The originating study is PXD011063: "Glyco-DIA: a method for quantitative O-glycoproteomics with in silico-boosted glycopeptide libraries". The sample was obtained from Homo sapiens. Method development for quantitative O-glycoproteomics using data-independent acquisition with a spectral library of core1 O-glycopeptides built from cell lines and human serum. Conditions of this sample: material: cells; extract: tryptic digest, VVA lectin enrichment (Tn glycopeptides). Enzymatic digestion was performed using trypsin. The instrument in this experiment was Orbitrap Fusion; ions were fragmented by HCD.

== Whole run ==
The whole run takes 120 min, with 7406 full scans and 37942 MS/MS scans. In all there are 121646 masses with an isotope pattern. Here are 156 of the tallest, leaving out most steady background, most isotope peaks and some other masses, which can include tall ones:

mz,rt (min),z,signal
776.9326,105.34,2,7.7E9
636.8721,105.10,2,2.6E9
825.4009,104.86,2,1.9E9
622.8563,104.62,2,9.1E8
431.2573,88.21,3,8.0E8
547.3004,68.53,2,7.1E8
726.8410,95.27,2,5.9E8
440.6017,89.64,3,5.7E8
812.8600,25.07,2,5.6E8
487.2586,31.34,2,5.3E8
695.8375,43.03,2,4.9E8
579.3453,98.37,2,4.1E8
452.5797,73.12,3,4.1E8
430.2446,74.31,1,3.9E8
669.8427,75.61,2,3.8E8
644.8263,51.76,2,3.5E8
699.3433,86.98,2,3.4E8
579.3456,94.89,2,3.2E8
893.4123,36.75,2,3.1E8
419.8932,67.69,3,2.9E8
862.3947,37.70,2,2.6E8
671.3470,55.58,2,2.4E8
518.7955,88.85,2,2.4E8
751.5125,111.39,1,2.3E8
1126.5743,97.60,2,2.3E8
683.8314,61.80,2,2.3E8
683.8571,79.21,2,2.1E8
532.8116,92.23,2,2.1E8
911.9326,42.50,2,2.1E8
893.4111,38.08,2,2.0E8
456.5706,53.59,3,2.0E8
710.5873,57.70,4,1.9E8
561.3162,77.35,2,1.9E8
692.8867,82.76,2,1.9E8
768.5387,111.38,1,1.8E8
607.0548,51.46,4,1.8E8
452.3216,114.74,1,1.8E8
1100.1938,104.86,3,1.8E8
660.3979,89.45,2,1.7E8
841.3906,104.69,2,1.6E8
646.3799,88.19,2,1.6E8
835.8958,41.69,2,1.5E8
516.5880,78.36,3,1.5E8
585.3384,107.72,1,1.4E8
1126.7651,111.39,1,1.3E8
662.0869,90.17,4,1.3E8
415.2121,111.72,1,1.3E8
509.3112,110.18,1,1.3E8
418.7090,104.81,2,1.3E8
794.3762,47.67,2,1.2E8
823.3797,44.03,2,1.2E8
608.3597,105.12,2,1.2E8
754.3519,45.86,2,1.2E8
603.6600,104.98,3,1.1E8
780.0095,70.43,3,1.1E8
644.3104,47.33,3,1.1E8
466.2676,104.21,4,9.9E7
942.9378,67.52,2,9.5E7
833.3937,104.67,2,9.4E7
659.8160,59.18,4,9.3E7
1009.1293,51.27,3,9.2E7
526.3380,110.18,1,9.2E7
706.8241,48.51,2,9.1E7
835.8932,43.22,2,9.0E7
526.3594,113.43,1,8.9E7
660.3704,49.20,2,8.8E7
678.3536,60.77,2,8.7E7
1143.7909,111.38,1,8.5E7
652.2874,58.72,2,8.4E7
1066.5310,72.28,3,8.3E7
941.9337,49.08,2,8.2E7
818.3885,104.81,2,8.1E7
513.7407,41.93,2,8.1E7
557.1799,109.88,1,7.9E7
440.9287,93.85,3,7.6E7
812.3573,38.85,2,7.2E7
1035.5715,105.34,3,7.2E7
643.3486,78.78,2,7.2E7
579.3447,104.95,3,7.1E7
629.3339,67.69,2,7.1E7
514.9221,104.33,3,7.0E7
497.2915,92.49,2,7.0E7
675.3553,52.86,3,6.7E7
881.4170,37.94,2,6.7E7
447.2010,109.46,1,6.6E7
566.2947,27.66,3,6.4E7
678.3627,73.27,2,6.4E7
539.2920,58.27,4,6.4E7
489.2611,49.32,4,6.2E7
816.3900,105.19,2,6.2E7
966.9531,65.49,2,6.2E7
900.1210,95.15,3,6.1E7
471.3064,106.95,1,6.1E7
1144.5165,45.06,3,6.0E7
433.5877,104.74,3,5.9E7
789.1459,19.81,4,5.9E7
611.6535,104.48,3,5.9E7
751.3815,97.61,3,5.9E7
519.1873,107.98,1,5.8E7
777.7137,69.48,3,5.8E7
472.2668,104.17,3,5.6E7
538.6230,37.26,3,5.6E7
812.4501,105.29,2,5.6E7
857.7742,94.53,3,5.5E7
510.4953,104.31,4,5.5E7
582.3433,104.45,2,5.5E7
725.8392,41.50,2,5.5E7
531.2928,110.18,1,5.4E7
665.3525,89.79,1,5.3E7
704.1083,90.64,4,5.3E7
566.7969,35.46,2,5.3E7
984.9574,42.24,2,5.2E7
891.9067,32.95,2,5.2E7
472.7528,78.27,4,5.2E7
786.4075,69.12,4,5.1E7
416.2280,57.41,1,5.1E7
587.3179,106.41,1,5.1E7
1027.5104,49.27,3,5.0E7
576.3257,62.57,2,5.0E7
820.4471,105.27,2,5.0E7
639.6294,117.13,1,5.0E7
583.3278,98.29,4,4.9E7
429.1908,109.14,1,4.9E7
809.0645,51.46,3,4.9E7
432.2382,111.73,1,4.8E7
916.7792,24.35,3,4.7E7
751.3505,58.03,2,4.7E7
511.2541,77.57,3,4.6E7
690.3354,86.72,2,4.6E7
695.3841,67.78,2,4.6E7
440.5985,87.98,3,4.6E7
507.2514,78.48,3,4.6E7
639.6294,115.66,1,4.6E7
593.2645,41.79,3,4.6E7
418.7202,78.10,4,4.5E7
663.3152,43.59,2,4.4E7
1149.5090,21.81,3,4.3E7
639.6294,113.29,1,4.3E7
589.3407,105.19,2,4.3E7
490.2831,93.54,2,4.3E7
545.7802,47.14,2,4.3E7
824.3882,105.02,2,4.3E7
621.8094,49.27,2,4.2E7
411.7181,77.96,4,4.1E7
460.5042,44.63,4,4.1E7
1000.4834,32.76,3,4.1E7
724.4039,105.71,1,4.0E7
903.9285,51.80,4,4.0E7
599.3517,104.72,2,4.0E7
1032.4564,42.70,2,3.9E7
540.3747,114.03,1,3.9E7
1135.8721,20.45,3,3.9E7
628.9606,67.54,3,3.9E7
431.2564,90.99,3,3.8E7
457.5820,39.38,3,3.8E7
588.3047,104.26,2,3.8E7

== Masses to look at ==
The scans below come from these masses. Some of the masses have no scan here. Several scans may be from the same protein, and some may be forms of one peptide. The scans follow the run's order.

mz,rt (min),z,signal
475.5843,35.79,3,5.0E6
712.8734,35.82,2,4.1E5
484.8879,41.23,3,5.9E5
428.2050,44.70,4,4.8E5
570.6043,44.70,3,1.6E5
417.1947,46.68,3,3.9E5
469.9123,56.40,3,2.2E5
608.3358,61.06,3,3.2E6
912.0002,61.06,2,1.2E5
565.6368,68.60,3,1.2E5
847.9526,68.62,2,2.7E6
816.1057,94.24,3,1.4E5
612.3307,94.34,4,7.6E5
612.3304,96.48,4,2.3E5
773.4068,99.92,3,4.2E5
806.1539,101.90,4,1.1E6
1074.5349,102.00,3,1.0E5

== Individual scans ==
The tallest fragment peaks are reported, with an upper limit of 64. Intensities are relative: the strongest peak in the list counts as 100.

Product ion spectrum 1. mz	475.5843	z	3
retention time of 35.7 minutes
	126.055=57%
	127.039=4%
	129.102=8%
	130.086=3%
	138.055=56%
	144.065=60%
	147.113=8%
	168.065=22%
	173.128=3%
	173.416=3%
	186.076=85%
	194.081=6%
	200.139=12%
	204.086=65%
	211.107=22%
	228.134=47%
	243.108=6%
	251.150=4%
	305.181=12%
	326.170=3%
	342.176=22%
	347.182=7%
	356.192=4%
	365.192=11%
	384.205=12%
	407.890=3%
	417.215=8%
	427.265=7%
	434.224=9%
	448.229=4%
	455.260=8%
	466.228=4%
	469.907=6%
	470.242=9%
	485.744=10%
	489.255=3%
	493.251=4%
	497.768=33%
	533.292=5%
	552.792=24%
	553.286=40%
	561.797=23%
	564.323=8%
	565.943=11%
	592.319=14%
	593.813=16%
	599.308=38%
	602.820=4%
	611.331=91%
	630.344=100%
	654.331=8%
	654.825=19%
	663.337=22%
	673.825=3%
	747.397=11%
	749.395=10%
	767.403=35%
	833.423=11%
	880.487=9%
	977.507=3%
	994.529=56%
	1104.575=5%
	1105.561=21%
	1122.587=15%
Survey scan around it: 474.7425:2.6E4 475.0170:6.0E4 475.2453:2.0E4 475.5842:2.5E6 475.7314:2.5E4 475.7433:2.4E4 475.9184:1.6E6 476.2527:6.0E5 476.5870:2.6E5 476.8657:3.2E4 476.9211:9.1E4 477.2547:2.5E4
Rank 1: VQNIHPVES[Glycan:O-HexNAc1]AK [strong]
From: Nucleobindin-2 (NUCB2, P80303)
Identified fragments: y6 (630.344), Y0²⁺ (611.331), HexNAc-H2O oxonium (186.076), HexNAc oxonium (204.086), HexNAc fragment oxonium (144.065), HexNAc fragment oxonium (138.055), y9 (994.529), b2 (228.134), y10-NH3²⁺ (553.286), y7 (767.403), y9²⁺ (497.768), y10-H2O²⁺ (552.792), y10²⁺ (561.797), b2-NH3 (211.107), b3 (342.176), HexNAc-2H2O oxonium (168.065), y10-NH3 (1105.561), y10 (1122.587), b5 (592.319), y3 (305.181), y7²⁺ (384.205), a2 (200.139), int. NIH (365.192), y7-H2O (749.395), y4 (434.224), y8 (880.487), y1 (147.113), y1-H2O (129.102), b4 (455.260), a5 (564.323), a4 (427.265), int. QN (243.108), y10-H2O (1104.575), y5 (533.292), int. QNIH (493.251), int. IH (251.150), int. QNI (356.192), y1-NH3 (130.086), y9-NH3 (977.507), int. PVE (326.170), y9-NH3²⁺ (489.255), Y0³⁺ (407.890)

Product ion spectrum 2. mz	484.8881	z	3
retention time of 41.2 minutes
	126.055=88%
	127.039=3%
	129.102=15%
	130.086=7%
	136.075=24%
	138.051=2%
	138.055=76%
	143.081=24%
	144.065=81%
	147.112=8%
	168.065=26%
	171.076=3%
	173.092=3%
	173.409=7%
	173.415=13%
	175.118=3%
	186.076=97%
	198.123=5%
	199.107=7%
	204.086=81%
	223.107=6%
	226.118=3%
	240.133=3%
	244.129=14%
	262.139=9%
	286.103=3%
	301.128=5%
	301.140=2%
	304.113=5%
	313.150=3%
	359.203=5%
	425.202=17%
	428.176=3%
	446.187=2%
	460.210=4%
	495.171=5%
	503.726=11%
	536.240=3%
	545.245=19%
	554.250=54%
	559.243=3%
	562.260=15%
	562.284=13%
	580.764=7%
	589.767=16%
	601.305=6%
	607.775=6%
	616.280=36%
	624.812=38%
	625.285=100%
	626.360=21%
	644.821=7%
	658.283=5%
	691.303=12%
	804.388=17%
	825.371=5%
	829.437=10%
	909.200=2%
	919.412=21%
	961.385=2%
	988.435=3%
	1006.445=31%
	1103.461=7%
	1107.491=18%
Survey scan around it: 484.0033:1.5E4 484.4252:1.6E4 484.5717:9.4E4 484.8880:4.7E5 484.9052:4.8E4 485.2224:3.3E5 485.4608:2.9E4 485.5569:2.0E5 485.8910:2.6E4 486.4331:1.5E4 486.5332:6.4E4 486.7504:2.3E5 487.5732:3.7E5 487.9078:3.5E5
Rank 1: AATSDLEHYDK with O-linked sugar of composition HexNAc1 (+203.079 Da); the site is not settled [strong]
From: Nucleobindin-2 (NUCB2, P80303)
Identified fragments: Y0²⁺ (625.285), HexNAc-H2O oxonium (186.076), HexNAc fragment oxonium (144.065), HexNAc oxonium (204.086), HexNAc fragment oxonium (138.055), y9²⁺ (554.250), y8 (1006.445), HexNAc-2H2O oxonium (168.065), immonium Y (136.075), b2 (143.081), y7 (919.412), y9 (1107.491), y6 (804.388), y3 (425.202), y10²⁺ (589.767), y1-H2O (129.102), y4 (562.260), b3 (244.129), y5 (691.303), y8²⁺ (503.726), y2 (262.139), y1 (147.112), y1-NH3 (130.086), y10-H2O²⁺ (580.764), b10 (1103.461), b8 (825.371), int. TSD (304.113), int. HY (301.128), y7²⁺ (460.210), b9 (988.435), int. TSD-H2O (286.103), b4-H2O (313.150), int. AT (173.092), b5-H2O (428.176), b3-H2O (226.118), b5 (446.187)

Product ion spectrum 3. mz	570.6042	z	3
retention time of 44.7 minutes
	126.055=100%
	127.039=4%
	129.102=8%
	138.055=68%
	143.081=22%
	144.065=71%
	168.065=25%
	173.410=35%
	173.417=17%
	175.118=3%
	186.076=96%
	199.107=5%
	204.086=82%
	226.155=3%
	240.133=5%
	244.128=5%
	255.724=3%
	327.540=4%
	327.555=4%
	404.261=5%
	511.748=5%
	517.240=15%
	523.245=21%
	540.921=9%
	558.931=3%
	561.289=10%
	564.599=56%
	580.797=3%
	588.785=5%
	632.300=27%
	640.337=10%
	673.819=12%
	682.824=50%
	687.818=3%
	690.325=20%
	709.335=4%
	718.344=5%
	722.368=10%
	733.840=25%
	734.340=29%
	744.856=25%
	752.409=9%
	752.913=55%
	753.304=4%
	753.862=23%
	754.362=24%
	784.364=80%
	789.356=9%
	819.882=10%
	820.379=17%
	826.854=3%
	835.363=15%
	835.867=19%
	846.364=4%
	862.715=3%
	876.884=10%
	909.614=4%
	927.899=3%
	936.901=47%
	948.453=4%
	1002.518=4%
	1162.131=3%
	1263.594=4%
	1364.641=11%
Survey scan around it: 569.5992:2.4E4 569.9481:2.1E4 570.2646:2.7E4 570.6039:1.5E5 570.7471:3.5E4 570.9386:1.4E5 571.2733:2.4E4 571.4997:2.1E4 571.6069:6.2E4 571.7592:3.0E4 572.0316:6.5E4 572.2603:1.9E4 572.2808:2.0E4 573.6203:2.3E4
Rank 1: AATSDLEHYDKTR and O-linked sugar of composition HexNAc1 (+203.079 Da), position not fixed by the fragments [strong]
From: Nucleobindin-2 (NUCB2, P80303)
Identified fragments: HexNAc-H2O oxonium (186.076), HexNAc oxonium (204.086), HexNAc fragment oxonium (144.065), HexNAc fragment oxonium (138.055), y11²⁺ (682.824), y10²⁺ (632.300), HexNAc-2H2O oxonium (168.065), Y0²⁺ M+1 (754.362), Y0²⁺ (753.862), b2 (143.081), y11-H2O²⁺ (673.819), y11 (1364.641), y9²⁺ (588.785), y12²⁺ (718.344), b3 (244.128), y3 (404.261), y10 (1263.594), y12-H2O²⁺ (709.335), y7 (948.453), y1 (175.118)

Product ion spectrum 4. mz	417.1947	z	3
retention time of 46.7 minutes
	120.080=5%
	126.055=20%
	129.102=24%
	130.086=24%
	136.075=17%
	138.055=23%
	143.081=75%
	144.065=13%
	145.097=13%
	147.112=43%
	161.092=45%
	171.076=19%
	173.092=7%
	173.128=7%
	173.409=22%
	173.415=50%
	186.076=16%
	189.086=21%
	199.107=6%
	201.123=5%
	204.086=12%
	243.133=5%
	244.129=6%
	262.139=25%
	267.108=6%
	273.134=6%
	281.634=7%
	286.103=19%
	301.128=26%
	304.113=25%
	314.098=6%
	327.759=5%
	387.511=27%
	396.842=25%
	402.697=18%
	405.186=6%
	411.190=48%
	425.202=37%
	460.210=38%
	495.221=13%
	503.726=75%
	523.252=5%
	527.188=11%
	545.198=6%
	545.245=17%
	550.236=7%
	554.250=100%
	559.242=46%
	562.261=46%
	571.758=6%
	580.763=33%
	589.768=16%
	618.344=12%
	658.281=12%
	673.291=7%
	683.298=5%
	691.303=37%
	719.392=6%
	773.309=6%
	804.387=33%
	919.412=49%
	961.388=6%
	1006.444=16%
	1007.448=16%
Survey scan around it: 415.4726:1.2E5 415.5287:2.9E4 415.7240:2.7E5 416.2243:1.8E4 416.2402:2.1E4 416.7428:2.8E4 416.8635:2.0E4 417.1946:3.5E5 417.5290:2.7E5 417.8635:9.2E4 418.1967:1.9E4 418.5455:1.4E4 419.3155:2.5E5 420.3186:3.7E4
Rank 1: AATSDLEHYDK [very strong]
From: Nucleobindin-2 (NUCB2, P80303)
Identified fragments: y9²⁺ (554.250), b2 (143.081), y8²⁺ (503.726), y7 (919.412), prec-H2O³⁺ (411.190), y4 (562.261), int. TS-CO (161.092), y1 (147.112), y7²⁺ (460.210), y3 (425.202), y5 (691.303), y10-H2O²⁺ (580.763), y6 (804.387), int. HY (301.128), y2 (262.139), int. TSD (304.113), y1-H2O (129.102), y1-NH3 (130.086), int. TS (189.086), int. TSD-H2O (286.103), int. TS-H2O (171.076), y6²⁺ (402.697), immonium Y (136.075), y8 M+1 (1007.448), y10²⁺ (589.768), y8 (1006.444), int. AT-CO (145.097), int. DLEH (495.221), y4²⁺ (281.634), y5-H2O (673.291), int. AT (173.092), int. HY-CO (273.134), b3 (244.129), int. EHYD (545.198), int. EH (267.108), int. LE (243.133)

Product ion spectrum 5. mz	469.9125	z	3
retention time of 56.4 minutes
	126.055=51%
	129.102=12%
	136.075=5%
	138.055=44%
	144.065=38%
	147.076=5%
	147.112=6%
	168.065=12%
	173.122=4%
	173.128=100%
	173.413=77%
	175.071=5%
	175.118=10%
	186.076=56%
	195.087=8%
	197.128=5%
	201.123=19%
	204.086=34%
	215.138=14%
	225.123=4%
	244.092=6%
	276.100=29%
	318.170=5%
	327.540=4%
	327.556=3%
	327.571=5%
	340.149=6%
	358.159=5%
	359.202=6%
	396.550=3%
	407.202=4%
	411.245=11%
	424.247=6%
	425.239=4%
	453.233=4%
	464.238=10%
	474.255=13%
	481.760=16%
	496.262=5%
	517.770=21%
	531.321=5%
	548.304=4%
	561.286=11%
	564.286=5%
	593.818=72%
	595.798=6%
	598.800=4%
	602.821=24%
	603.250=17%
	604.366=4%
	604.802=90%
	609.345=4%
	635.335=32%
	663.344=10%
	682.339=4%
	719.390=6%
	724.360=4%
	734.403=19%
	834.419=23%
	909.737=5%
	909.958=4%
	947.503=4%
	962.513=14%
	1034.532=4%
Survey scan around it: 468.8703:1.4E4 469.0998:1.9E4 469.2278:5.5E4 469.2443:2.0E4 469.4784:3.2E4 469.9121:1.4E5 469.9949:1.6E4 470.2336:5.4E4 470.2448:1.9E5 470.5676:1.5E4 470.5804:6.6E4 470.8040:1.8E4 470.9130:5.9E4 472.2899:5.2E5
Rank 1: ELDLVS[Glycan:O-HexNAc1]HHVR [strong]
From: Nucleobindin-2 (NUCB2, P80303)
Identified fragments: HexNAc-H2O oxonium (186.076), HexNAc fragment oxonium (138.055), HexNAc fragment oxonium (144.065), HexNAc oxonium (204.086), y5 (635.335), Y0²⁺ (602.821), y6 (734.403), y8²⁺ (481.760), y8 (962.513), a2 (215.138), HexNAc-2H2O oxonium (168.065), y3 (411.245), y1 (175.118), b3-H2O (340.149), y7²⁺ (424.247), y9³⁺ (359.202), y5²⁺ (318.170), b3 (358.159), y4 (548.304), b2-H2O (225.123), b4-H2O (453.233)

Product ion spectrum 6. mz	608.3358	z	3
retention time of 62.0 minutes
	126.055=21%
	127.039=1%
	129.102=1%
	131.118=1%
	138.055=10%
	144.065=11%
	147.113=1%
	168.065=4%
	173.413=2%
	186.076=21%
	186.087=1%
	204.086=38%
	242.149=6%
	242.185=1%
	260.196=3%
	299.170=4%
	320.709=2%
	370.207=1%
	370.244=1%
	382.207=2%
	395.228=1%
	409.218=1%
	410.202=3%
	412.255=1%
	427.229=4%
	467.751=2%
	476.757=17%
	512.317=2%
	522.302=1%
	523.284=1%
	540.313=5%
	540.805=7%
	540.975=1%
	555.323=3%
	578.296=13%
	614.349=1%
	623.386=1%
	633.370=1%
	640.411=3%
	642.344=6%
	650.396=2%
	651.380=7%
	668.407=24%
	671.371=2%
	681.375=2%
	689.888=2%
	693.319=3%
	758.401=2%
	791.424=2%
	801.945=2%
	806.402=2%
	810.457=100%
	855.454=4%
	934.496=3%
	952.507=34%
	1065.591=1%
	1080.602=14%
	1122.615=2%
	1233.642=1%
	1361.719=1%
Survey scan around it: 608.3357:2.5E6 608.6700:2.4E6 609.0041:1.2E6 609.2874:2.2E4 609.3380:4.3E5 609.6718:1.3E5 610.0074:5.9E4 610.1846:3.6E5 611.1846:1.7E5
Rank 1: KLQQGIPPS[Glycan:O-HexNAc1]GPAGELK [strong]
From: Nucleobindin-2 (NUCB2, P80303)
Identified fragments: Y0²⁺ (810.457), HexNAc oxonium (204.086), y10 (952.507), b6 (668.407), HexNAc-H2O oxonium (186.076), y10²⁺ (476.757), HexNAc fragment oxonium (144.065), HexNAc fragment oxonium (138.055), b6-NH3 (651.380), int. LQ (242.149), HexNAc-2H2O oxonium (168.065), y9 (855.454), int. QGI (299.170), int. LQQG (427.229), a6 (640.411), y10-H2O (934.496), y2 (260.196), b5 (555.323), int. PSGPA (410.202), y12 (1122.615), y8 (758.401), y10-H2O²⁺ (467.751), b6-H2O (650.396), y7 (671.371), y1-H2O (129.102), y1 (147.113), b3 (370.244), int. LQQ (370.207), y6 (614.349), y13-NH3 (1233.642), int. IPPS (395.228), int. QG (186.087), b2 (242.185), y11 (1065.591)

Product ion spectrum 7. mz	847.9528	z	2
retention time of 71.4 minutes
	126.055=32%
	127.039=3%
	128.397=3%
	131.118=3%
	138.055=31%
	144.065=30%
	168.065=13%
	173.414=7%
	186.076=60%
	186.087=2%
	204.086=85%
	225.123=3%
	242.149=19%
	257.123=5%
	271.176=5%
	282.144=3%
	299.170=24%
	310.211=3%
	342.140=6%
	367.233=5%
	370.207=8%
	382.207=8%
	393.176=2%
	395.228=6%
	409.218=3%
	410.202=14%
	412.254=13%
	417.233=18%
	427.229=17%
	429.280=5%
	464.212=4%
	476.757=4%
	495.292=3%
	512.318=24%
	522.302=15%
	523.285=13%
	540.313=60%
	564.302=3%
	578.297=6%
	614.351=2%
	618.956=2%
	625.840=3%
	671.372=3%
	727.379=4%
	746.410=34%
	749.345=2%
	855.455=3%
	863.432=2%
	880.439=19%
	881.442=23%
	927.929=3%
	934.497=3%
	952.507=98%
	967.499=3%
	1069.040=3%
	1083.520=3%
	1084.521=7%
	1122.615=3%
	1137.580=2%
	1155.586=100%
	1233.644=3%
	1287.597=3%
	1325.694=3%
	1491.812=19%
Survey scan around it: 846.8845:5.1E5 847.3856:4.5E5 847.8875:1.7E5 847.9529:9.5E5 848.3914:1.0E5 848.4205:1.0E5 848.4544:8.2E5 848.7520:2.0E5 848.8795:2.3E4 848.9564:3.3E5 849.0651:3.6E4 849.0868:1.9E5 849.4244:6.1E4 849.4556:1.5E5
Rank 1: LQQGIPPS[Glycan:O-HexNAc1]GPAGELK [strong]
From: Nucleobindin-2 (NUCB2, P80303)
Identified fragments: y10 (952.507), HexNAc oxonium (204.086), HexNAc-H2O oxonium (186.076), b5 (540.313), Y0²⁺ (746.410), HexNAc fragment oxonium (138.055), HexNAc fragment oxonium (144.065), a5 (512.318), int. QGI (299.170), Y0 (1491.812), b2 (242.149), b4 (427.229), b5-H2O (522.302), b4-NH3 (410.202), HexNAc-2H2O oxonium (168.065), b5-NH3 (523.285), b3 (370.207), int. IPPS (395.228), int. QQ (257.123), y10²⁺ (476.757), y13-NH3 (1233.644), y12 (1122.615), y13²⁺ (625.840), int. PPS (282.144), b2-NH3 (225.123), b4-H2O (409.218), y9 (855.455), y7 (671.372), y10-H2O (934.497), int. QG (186.087), y6 (614.351)

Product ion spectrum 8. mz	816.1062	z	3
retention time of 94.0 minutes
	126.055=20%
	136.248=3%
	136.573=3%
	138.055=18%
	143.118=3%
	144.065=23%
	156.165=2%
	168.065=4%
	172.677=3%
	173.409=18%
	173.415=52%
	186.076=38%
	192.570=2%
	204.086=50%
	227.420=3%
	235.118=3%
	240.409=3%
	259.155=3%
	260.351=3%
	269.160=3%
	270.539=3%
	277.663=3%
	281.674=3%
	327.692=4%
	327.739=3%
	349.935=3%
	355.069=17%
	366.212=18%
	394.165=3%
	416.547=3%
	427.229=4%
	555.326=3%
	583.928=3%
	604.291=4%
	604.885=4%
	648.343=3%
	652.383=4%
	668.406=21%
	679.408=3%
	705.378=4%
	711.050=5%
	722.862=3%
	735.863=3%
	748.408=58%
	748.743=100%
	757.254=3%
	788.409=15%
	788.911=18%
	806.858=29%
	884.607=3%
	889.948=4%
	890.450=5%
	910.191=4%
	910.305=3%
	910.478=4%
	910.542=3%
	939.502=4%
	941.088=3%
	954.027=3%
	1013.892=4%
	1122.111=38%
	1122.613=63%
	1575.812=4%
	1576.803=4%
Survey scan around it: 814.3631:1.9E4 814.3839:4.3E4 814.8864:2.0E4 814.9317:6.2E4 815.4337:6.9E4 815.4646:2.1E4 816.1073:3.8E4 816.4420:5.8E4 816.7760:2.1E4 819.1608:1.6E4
Rank 1: no reliable match

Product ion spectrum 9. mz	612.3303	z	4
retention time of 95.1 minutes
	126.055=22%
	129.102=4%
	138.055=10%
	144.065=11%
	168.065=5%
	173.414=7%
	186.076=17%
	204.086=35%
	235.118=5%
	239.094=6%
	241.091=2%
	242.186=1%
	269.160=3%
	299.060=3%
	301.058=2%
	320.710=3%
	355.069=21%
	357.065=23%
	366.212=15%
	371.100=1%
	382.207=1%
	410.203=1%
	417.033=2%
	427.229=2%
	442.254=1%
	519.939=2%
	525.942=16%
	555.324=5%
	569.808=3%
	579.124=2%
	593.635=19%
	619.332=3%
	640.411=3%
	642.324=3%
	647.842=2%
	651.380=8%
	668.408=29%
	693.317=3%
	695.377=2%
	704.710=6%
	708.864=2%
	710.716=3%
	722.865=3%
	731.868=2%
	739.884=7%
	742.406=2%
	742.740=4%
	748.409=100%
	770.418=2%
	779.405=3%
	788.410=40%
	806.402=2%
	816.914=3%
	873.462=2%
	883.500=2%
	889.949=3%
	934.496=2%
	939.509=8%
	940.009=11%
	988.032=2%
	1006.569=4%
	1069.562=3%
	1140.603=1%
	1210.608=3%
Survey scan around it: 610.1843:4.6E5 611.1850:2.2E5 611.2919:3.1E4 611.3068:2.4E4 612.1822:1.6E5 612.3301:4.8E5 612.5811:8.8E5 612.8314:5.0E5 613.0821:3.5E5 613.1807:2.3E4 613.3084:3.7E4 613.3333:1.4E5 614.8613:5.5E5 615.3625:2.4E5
Rank 1: KLQQGIPPS[Glycan:O-HexNAc1]GPAGELKFEPHI [strong]
From: Nucleobindin-2 (NUCB2, P80303)
Identified fragments: Y0³⁺ (748.409), y15²⁺ (788.410), HexNAc oxonium (204.086), b6 (668.408), HexNAc-H2O oxonium (186.076), y15³⁺ (525.942), y3 (366.212), HexNAc fragment oxonium (144.065), b18²⁺ M+1 (940.009), HexNAc fragment oxonium (138.055), b6-NH3 (651.380), b18²⁺ (939.509), y14²⁺ (739.884), b20³⁺ (704.710), b5 (555.324), HexNAc-2H2O oxonium (168.065), int. PH (235.118), b10 (1006.569), y15-H2O²⁺ (779.405), y5 (642.324), y2 (269.160), a6 (640.411), y11²⁺ (619.332), y9 (1069.562), b19²⁺ (988.032), y12²⁺ (647.842), y6 (770.418), int. LQQG (427.229), y7 (883.500), y17²⁺ (873.462), y10 (1140.603), b2 (242.186), y7²⁺ (442.254), int. PSGPA (410.203)

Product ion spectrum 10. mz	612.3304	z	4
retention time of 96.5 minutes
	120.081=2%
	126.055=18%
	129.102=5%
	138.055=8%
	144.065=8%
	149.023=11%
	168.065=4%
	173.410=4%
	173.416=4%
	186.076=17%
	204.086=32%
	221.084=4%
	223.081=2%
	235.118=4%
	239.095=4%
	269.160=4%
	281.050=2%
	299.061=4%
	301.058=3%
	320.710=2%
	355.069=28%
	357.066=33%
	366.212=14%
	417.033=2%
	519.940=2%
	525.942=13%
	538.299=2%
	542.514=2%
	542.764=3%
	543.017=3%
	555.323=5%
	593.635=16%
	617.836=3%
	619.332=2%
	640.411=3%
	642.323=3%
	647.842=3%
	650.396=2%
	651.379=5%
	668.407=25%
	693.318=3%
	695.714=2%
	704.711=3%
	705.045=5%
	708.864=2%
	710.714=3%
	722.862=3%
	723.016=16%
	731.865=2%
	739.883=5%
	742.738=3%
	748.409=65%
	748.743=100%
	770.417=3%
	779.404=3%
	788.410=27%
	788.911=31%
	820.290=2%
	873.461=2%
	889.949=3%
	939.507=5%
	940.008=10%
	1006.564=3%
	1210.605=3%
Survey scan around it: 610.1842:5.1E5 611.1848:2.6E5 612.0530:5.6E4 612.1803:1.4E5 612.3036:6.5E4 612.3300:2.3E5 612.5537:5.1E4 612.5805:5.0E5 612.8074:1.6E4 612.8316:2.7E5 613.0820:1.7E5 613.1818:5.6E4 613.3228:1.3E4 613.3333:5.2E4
Rank 1: KLQQGIPPS[Glycan:O-HexNAc1]GPAGELKFEPHI [strong]
From: Nucleobindin-2 (NUCB2, P80303)
Identified fragments: Y0³⁺ M+1 (748.743), Y0³⁺ (748.409), HexNAc oxonium (204.086), y15²⁺ M+1 (788.911), y15²⁺ (788.410), b6 (668.407), HexNAc-H2O oxonium (186.076), y3 (366.212), y15³⁺ (525.942), b18²⁺ M+1 (940.008), HexNAc fragment oxonium (144.065), HexNAc fragment oxonium (138.055), b5 (555.323), b18²⁺ (939.507), y14²⁺ (739.883), b6-NH3 (651.379), b20³⁺ M+1 (705.045), int. PH (235.118), HexNAc-2H2O oxonium (168.065), y2 (269.160), b20³⁺ (704.711), y6 (770.417), y5 (642.323), a6 (640.411), y12²⁺ (647.842), y15-H2O²⁺ (779.404), b10 (1006.564), b6-H2O (650.396), y11²⁺ (619.332), immonium F (120.081), y17²⁺ (873.461), b5-NH3 (538.299)

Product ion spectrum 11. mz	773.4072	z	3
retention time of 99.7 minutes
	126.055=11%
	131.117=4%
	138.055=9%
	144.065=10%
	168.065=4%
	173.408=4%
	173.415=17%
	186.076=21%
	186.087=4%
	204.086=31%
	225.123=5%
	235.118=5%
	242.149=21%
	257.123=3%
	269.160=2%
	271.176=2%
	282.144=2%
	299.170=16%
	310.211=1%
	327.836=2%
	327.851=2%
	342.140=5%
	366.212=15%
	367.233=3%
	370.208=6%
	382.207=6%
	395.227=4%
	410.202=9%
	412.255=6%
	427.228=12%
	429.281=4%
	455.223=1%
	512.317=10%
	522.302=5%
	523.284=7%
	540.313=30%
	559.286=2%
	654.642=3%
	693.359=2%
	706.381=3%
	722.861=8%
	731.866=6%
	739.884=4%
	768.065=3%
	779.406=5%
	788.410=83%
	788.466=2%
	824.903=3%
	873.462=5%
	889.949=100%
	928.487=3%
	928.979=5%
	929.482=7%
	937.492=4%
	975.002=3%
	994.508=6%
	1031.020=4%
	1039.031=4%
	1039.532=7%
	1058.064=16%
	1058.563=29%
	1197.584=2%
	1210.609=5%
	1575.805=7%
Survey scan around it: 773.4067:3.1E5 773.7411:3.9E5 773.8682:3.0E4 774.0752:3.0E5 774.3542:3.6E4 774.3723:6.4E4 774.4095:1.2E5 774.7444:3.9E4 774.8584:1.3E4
Rank 1: not identified

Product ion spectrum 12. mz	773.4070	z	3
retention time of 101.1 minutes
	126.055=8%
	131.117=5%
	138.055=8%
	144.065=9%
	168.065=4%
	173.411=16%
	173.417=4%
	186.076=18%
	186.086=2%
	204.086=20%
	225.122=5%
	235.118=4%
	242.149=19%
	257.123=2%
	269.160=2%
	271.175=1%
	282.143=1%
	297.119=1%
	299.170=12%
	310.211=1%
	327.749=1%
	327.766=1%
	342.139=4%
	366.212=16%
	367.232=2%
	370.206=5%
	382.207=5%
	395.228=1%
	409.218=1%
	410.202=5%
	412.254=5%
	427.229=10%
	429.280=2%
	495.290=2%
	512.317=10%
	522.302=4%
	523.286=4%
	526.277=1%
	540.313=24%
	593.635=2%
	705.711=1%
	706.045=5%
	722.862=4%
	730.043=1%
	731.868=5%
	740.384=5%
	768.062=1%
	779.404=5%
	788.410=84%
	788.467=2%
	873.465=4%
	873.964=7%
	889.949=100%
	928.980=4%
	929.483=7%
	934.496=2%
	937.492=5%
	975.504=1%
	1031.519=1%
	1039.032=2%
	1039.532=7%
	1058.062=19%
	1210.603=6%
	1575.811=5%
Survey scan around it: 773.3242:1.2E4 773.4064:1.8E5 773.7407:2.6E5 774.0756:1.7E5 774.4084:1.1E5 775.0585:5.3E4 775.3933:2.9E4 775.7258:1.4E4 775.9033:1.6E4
Rank 1: no reliable match

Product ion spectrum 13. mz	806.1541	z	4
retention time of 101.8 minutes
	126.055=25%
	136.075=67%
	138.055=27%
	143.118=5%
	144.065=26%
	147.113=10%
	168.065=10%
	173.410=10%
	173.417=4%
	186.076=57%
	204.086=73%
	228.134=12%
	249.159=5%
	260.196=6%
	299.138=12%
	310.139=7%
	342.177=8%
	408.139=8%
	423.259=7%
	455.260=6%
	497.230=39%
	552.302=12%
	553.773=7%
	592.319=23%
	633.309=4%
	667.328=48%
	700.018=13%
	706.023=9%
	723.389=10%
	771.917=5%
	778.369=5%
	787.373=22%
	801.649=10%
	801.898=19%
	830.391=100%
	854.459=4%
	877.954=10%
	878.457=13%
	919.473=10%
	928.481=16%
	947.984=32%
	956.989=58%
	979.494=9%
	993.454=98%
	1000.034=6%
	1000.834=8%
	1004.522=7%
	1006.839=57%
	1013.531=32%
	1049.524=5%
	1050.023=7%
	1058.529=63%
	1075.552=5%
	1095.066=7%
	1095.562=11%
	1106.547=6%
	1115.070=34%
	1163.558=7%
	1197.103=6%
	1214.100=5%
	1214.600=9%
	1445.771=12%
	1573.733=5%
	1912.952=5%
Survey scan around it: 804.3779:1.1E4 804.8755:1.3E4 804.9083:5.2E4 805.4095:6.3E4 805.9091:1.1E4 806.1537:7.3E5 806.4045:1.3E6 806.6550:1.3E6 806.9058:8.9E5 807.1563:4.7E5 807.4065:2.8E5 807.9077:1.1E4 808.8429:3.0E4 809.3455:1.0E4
Rank 1: VQNIHPVESAKIEPPDTGLYYDEYLK plus O-linked sugar of composition HexNAc1 (+203.079 Da), site not determined [strong]
From: Nucleobindin-2 (NUCB2, P80303)
Identified fragments: y6 (830.391), y7 (993.454), HexNAc oxonium (204.086), immonium Y (136.075), b10-NH3 (1058.529), b18²⁺ (956.989), HexNAc-H2O oxonium (186.076), Y0³⁺ (1006.839), y5 (667.328), y7²⁺ (497.230), b18-H2O²⁺ (947.984), b19²⁺ (1013.531), HexNAc fragment oxonium (138.055), HexNAc fragment oxonium (144.065), b5 (592.319), y13²⁺ (787.373), b17²⁺ (928.481), b16²⁺ M+1 (878.457), y4 (552.302), b2 (228.134), b13 (1445.771), b20²⁺ M+1 (1095.562), HexNAc-2H2O oxonium (168.065), b13²⁺ (723.389), b17-H2O²⁺ (919.473), y1 (147.113), b16²⁺ (877.954), y21²⁺ M+1 (1214.600), int. YDE (408.139), b3 (342.177), y9 (1163.558), b9 (1004.522), b20²⁺ (1095.066), y3 (423.259), int. PPD (310.139), y8²⁺ (553.773), y8 (1106.547), y2 (260.196), b4 (455.260), y21²⁺ (1214.100), y13 (1573.733), y13-H2O²⁺ (778.369), b14²⁺ (771.917), b10 (1075.552)

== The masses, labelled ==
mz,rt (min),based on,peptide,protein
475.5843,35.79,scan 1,VQNIHPVES[Glycan:O-HexNAc1]AK,NUCB2
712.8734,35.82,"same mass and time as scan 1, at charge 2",VQNIHPVES[Glycan:O-HexNAc1]AK,NUCB2
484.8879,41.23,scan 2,"AATSDLEHYDK, carrying O-linked sugar of composition HexNAc1 (+203.079 Da) at an undetermined site",NUCB2
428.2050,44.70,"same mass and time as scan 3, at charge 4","AATSDLEHYDKTR, carrying O-linked sugar of composition HexNAc1 (+203.079 Da) at an undetermined site",NUCB2
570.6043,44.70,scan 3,"AATSDLEHYDKTR, carrying O-linked sugar of composition HexNAc1 (+203.079 Da) at an undetermined site",NUCB2
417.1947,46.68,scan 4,AATSDLEHYDK,NUCB2
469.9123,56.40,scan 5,ELDLVS[Glycan:O-HexNAc1]HHVR,NUCB2
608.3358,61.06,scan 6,KLQQGIPPS[Glycan:O-HexNAc1]GPAGELK,NUCB2
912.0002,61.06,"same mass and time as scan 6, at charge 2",KLQQGIPPS[Glycan:O-HexNAc1]GPAGELK,NUCB2
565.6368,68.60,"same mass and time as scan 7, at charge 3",LQQGIPPS[Glycan:O-HexNAc1]GPAGELK,NUCB2
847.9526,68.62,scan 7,LQQGIPPS[Glycan:O-HexNAc1]GPAGELK,NUCB2
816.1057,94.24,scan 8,unknown,-
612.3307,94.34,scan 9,KLQQGIPPS[Glycan:O-HexNAc1]GPAGELKFEPHI,NUCB2
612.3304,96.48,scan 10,KLQQGIPPS[Glycan:O-HexNAc1]GPAGELKFEPHI,NUCB2
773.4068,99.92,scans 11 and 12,unknown,-
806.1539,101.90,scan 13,"VQNIHPVESAKIEPPDTGLYYDEYLK and O-linked sugar of composition HexNAc1 (+203.079 Da), position not fixed by the fragments",NUCB2
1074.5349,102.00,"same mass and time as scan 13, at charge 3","VQNIHPVESAKIEPPDTGLYYDEYLK plus O-linked sugar of composition HexNAc1 (+203.079 Da), site not determined",NUCB2

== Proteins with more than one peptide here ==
- Scans 1, 2, 3, 4, 5, 6, 7, 9, 10 and 13: 8 peptides of Nucleobindin-2 (NUCB2, P80303). These scans cover residues 34-59, 91-100, 161-173 and 400-420 of its 420 residues.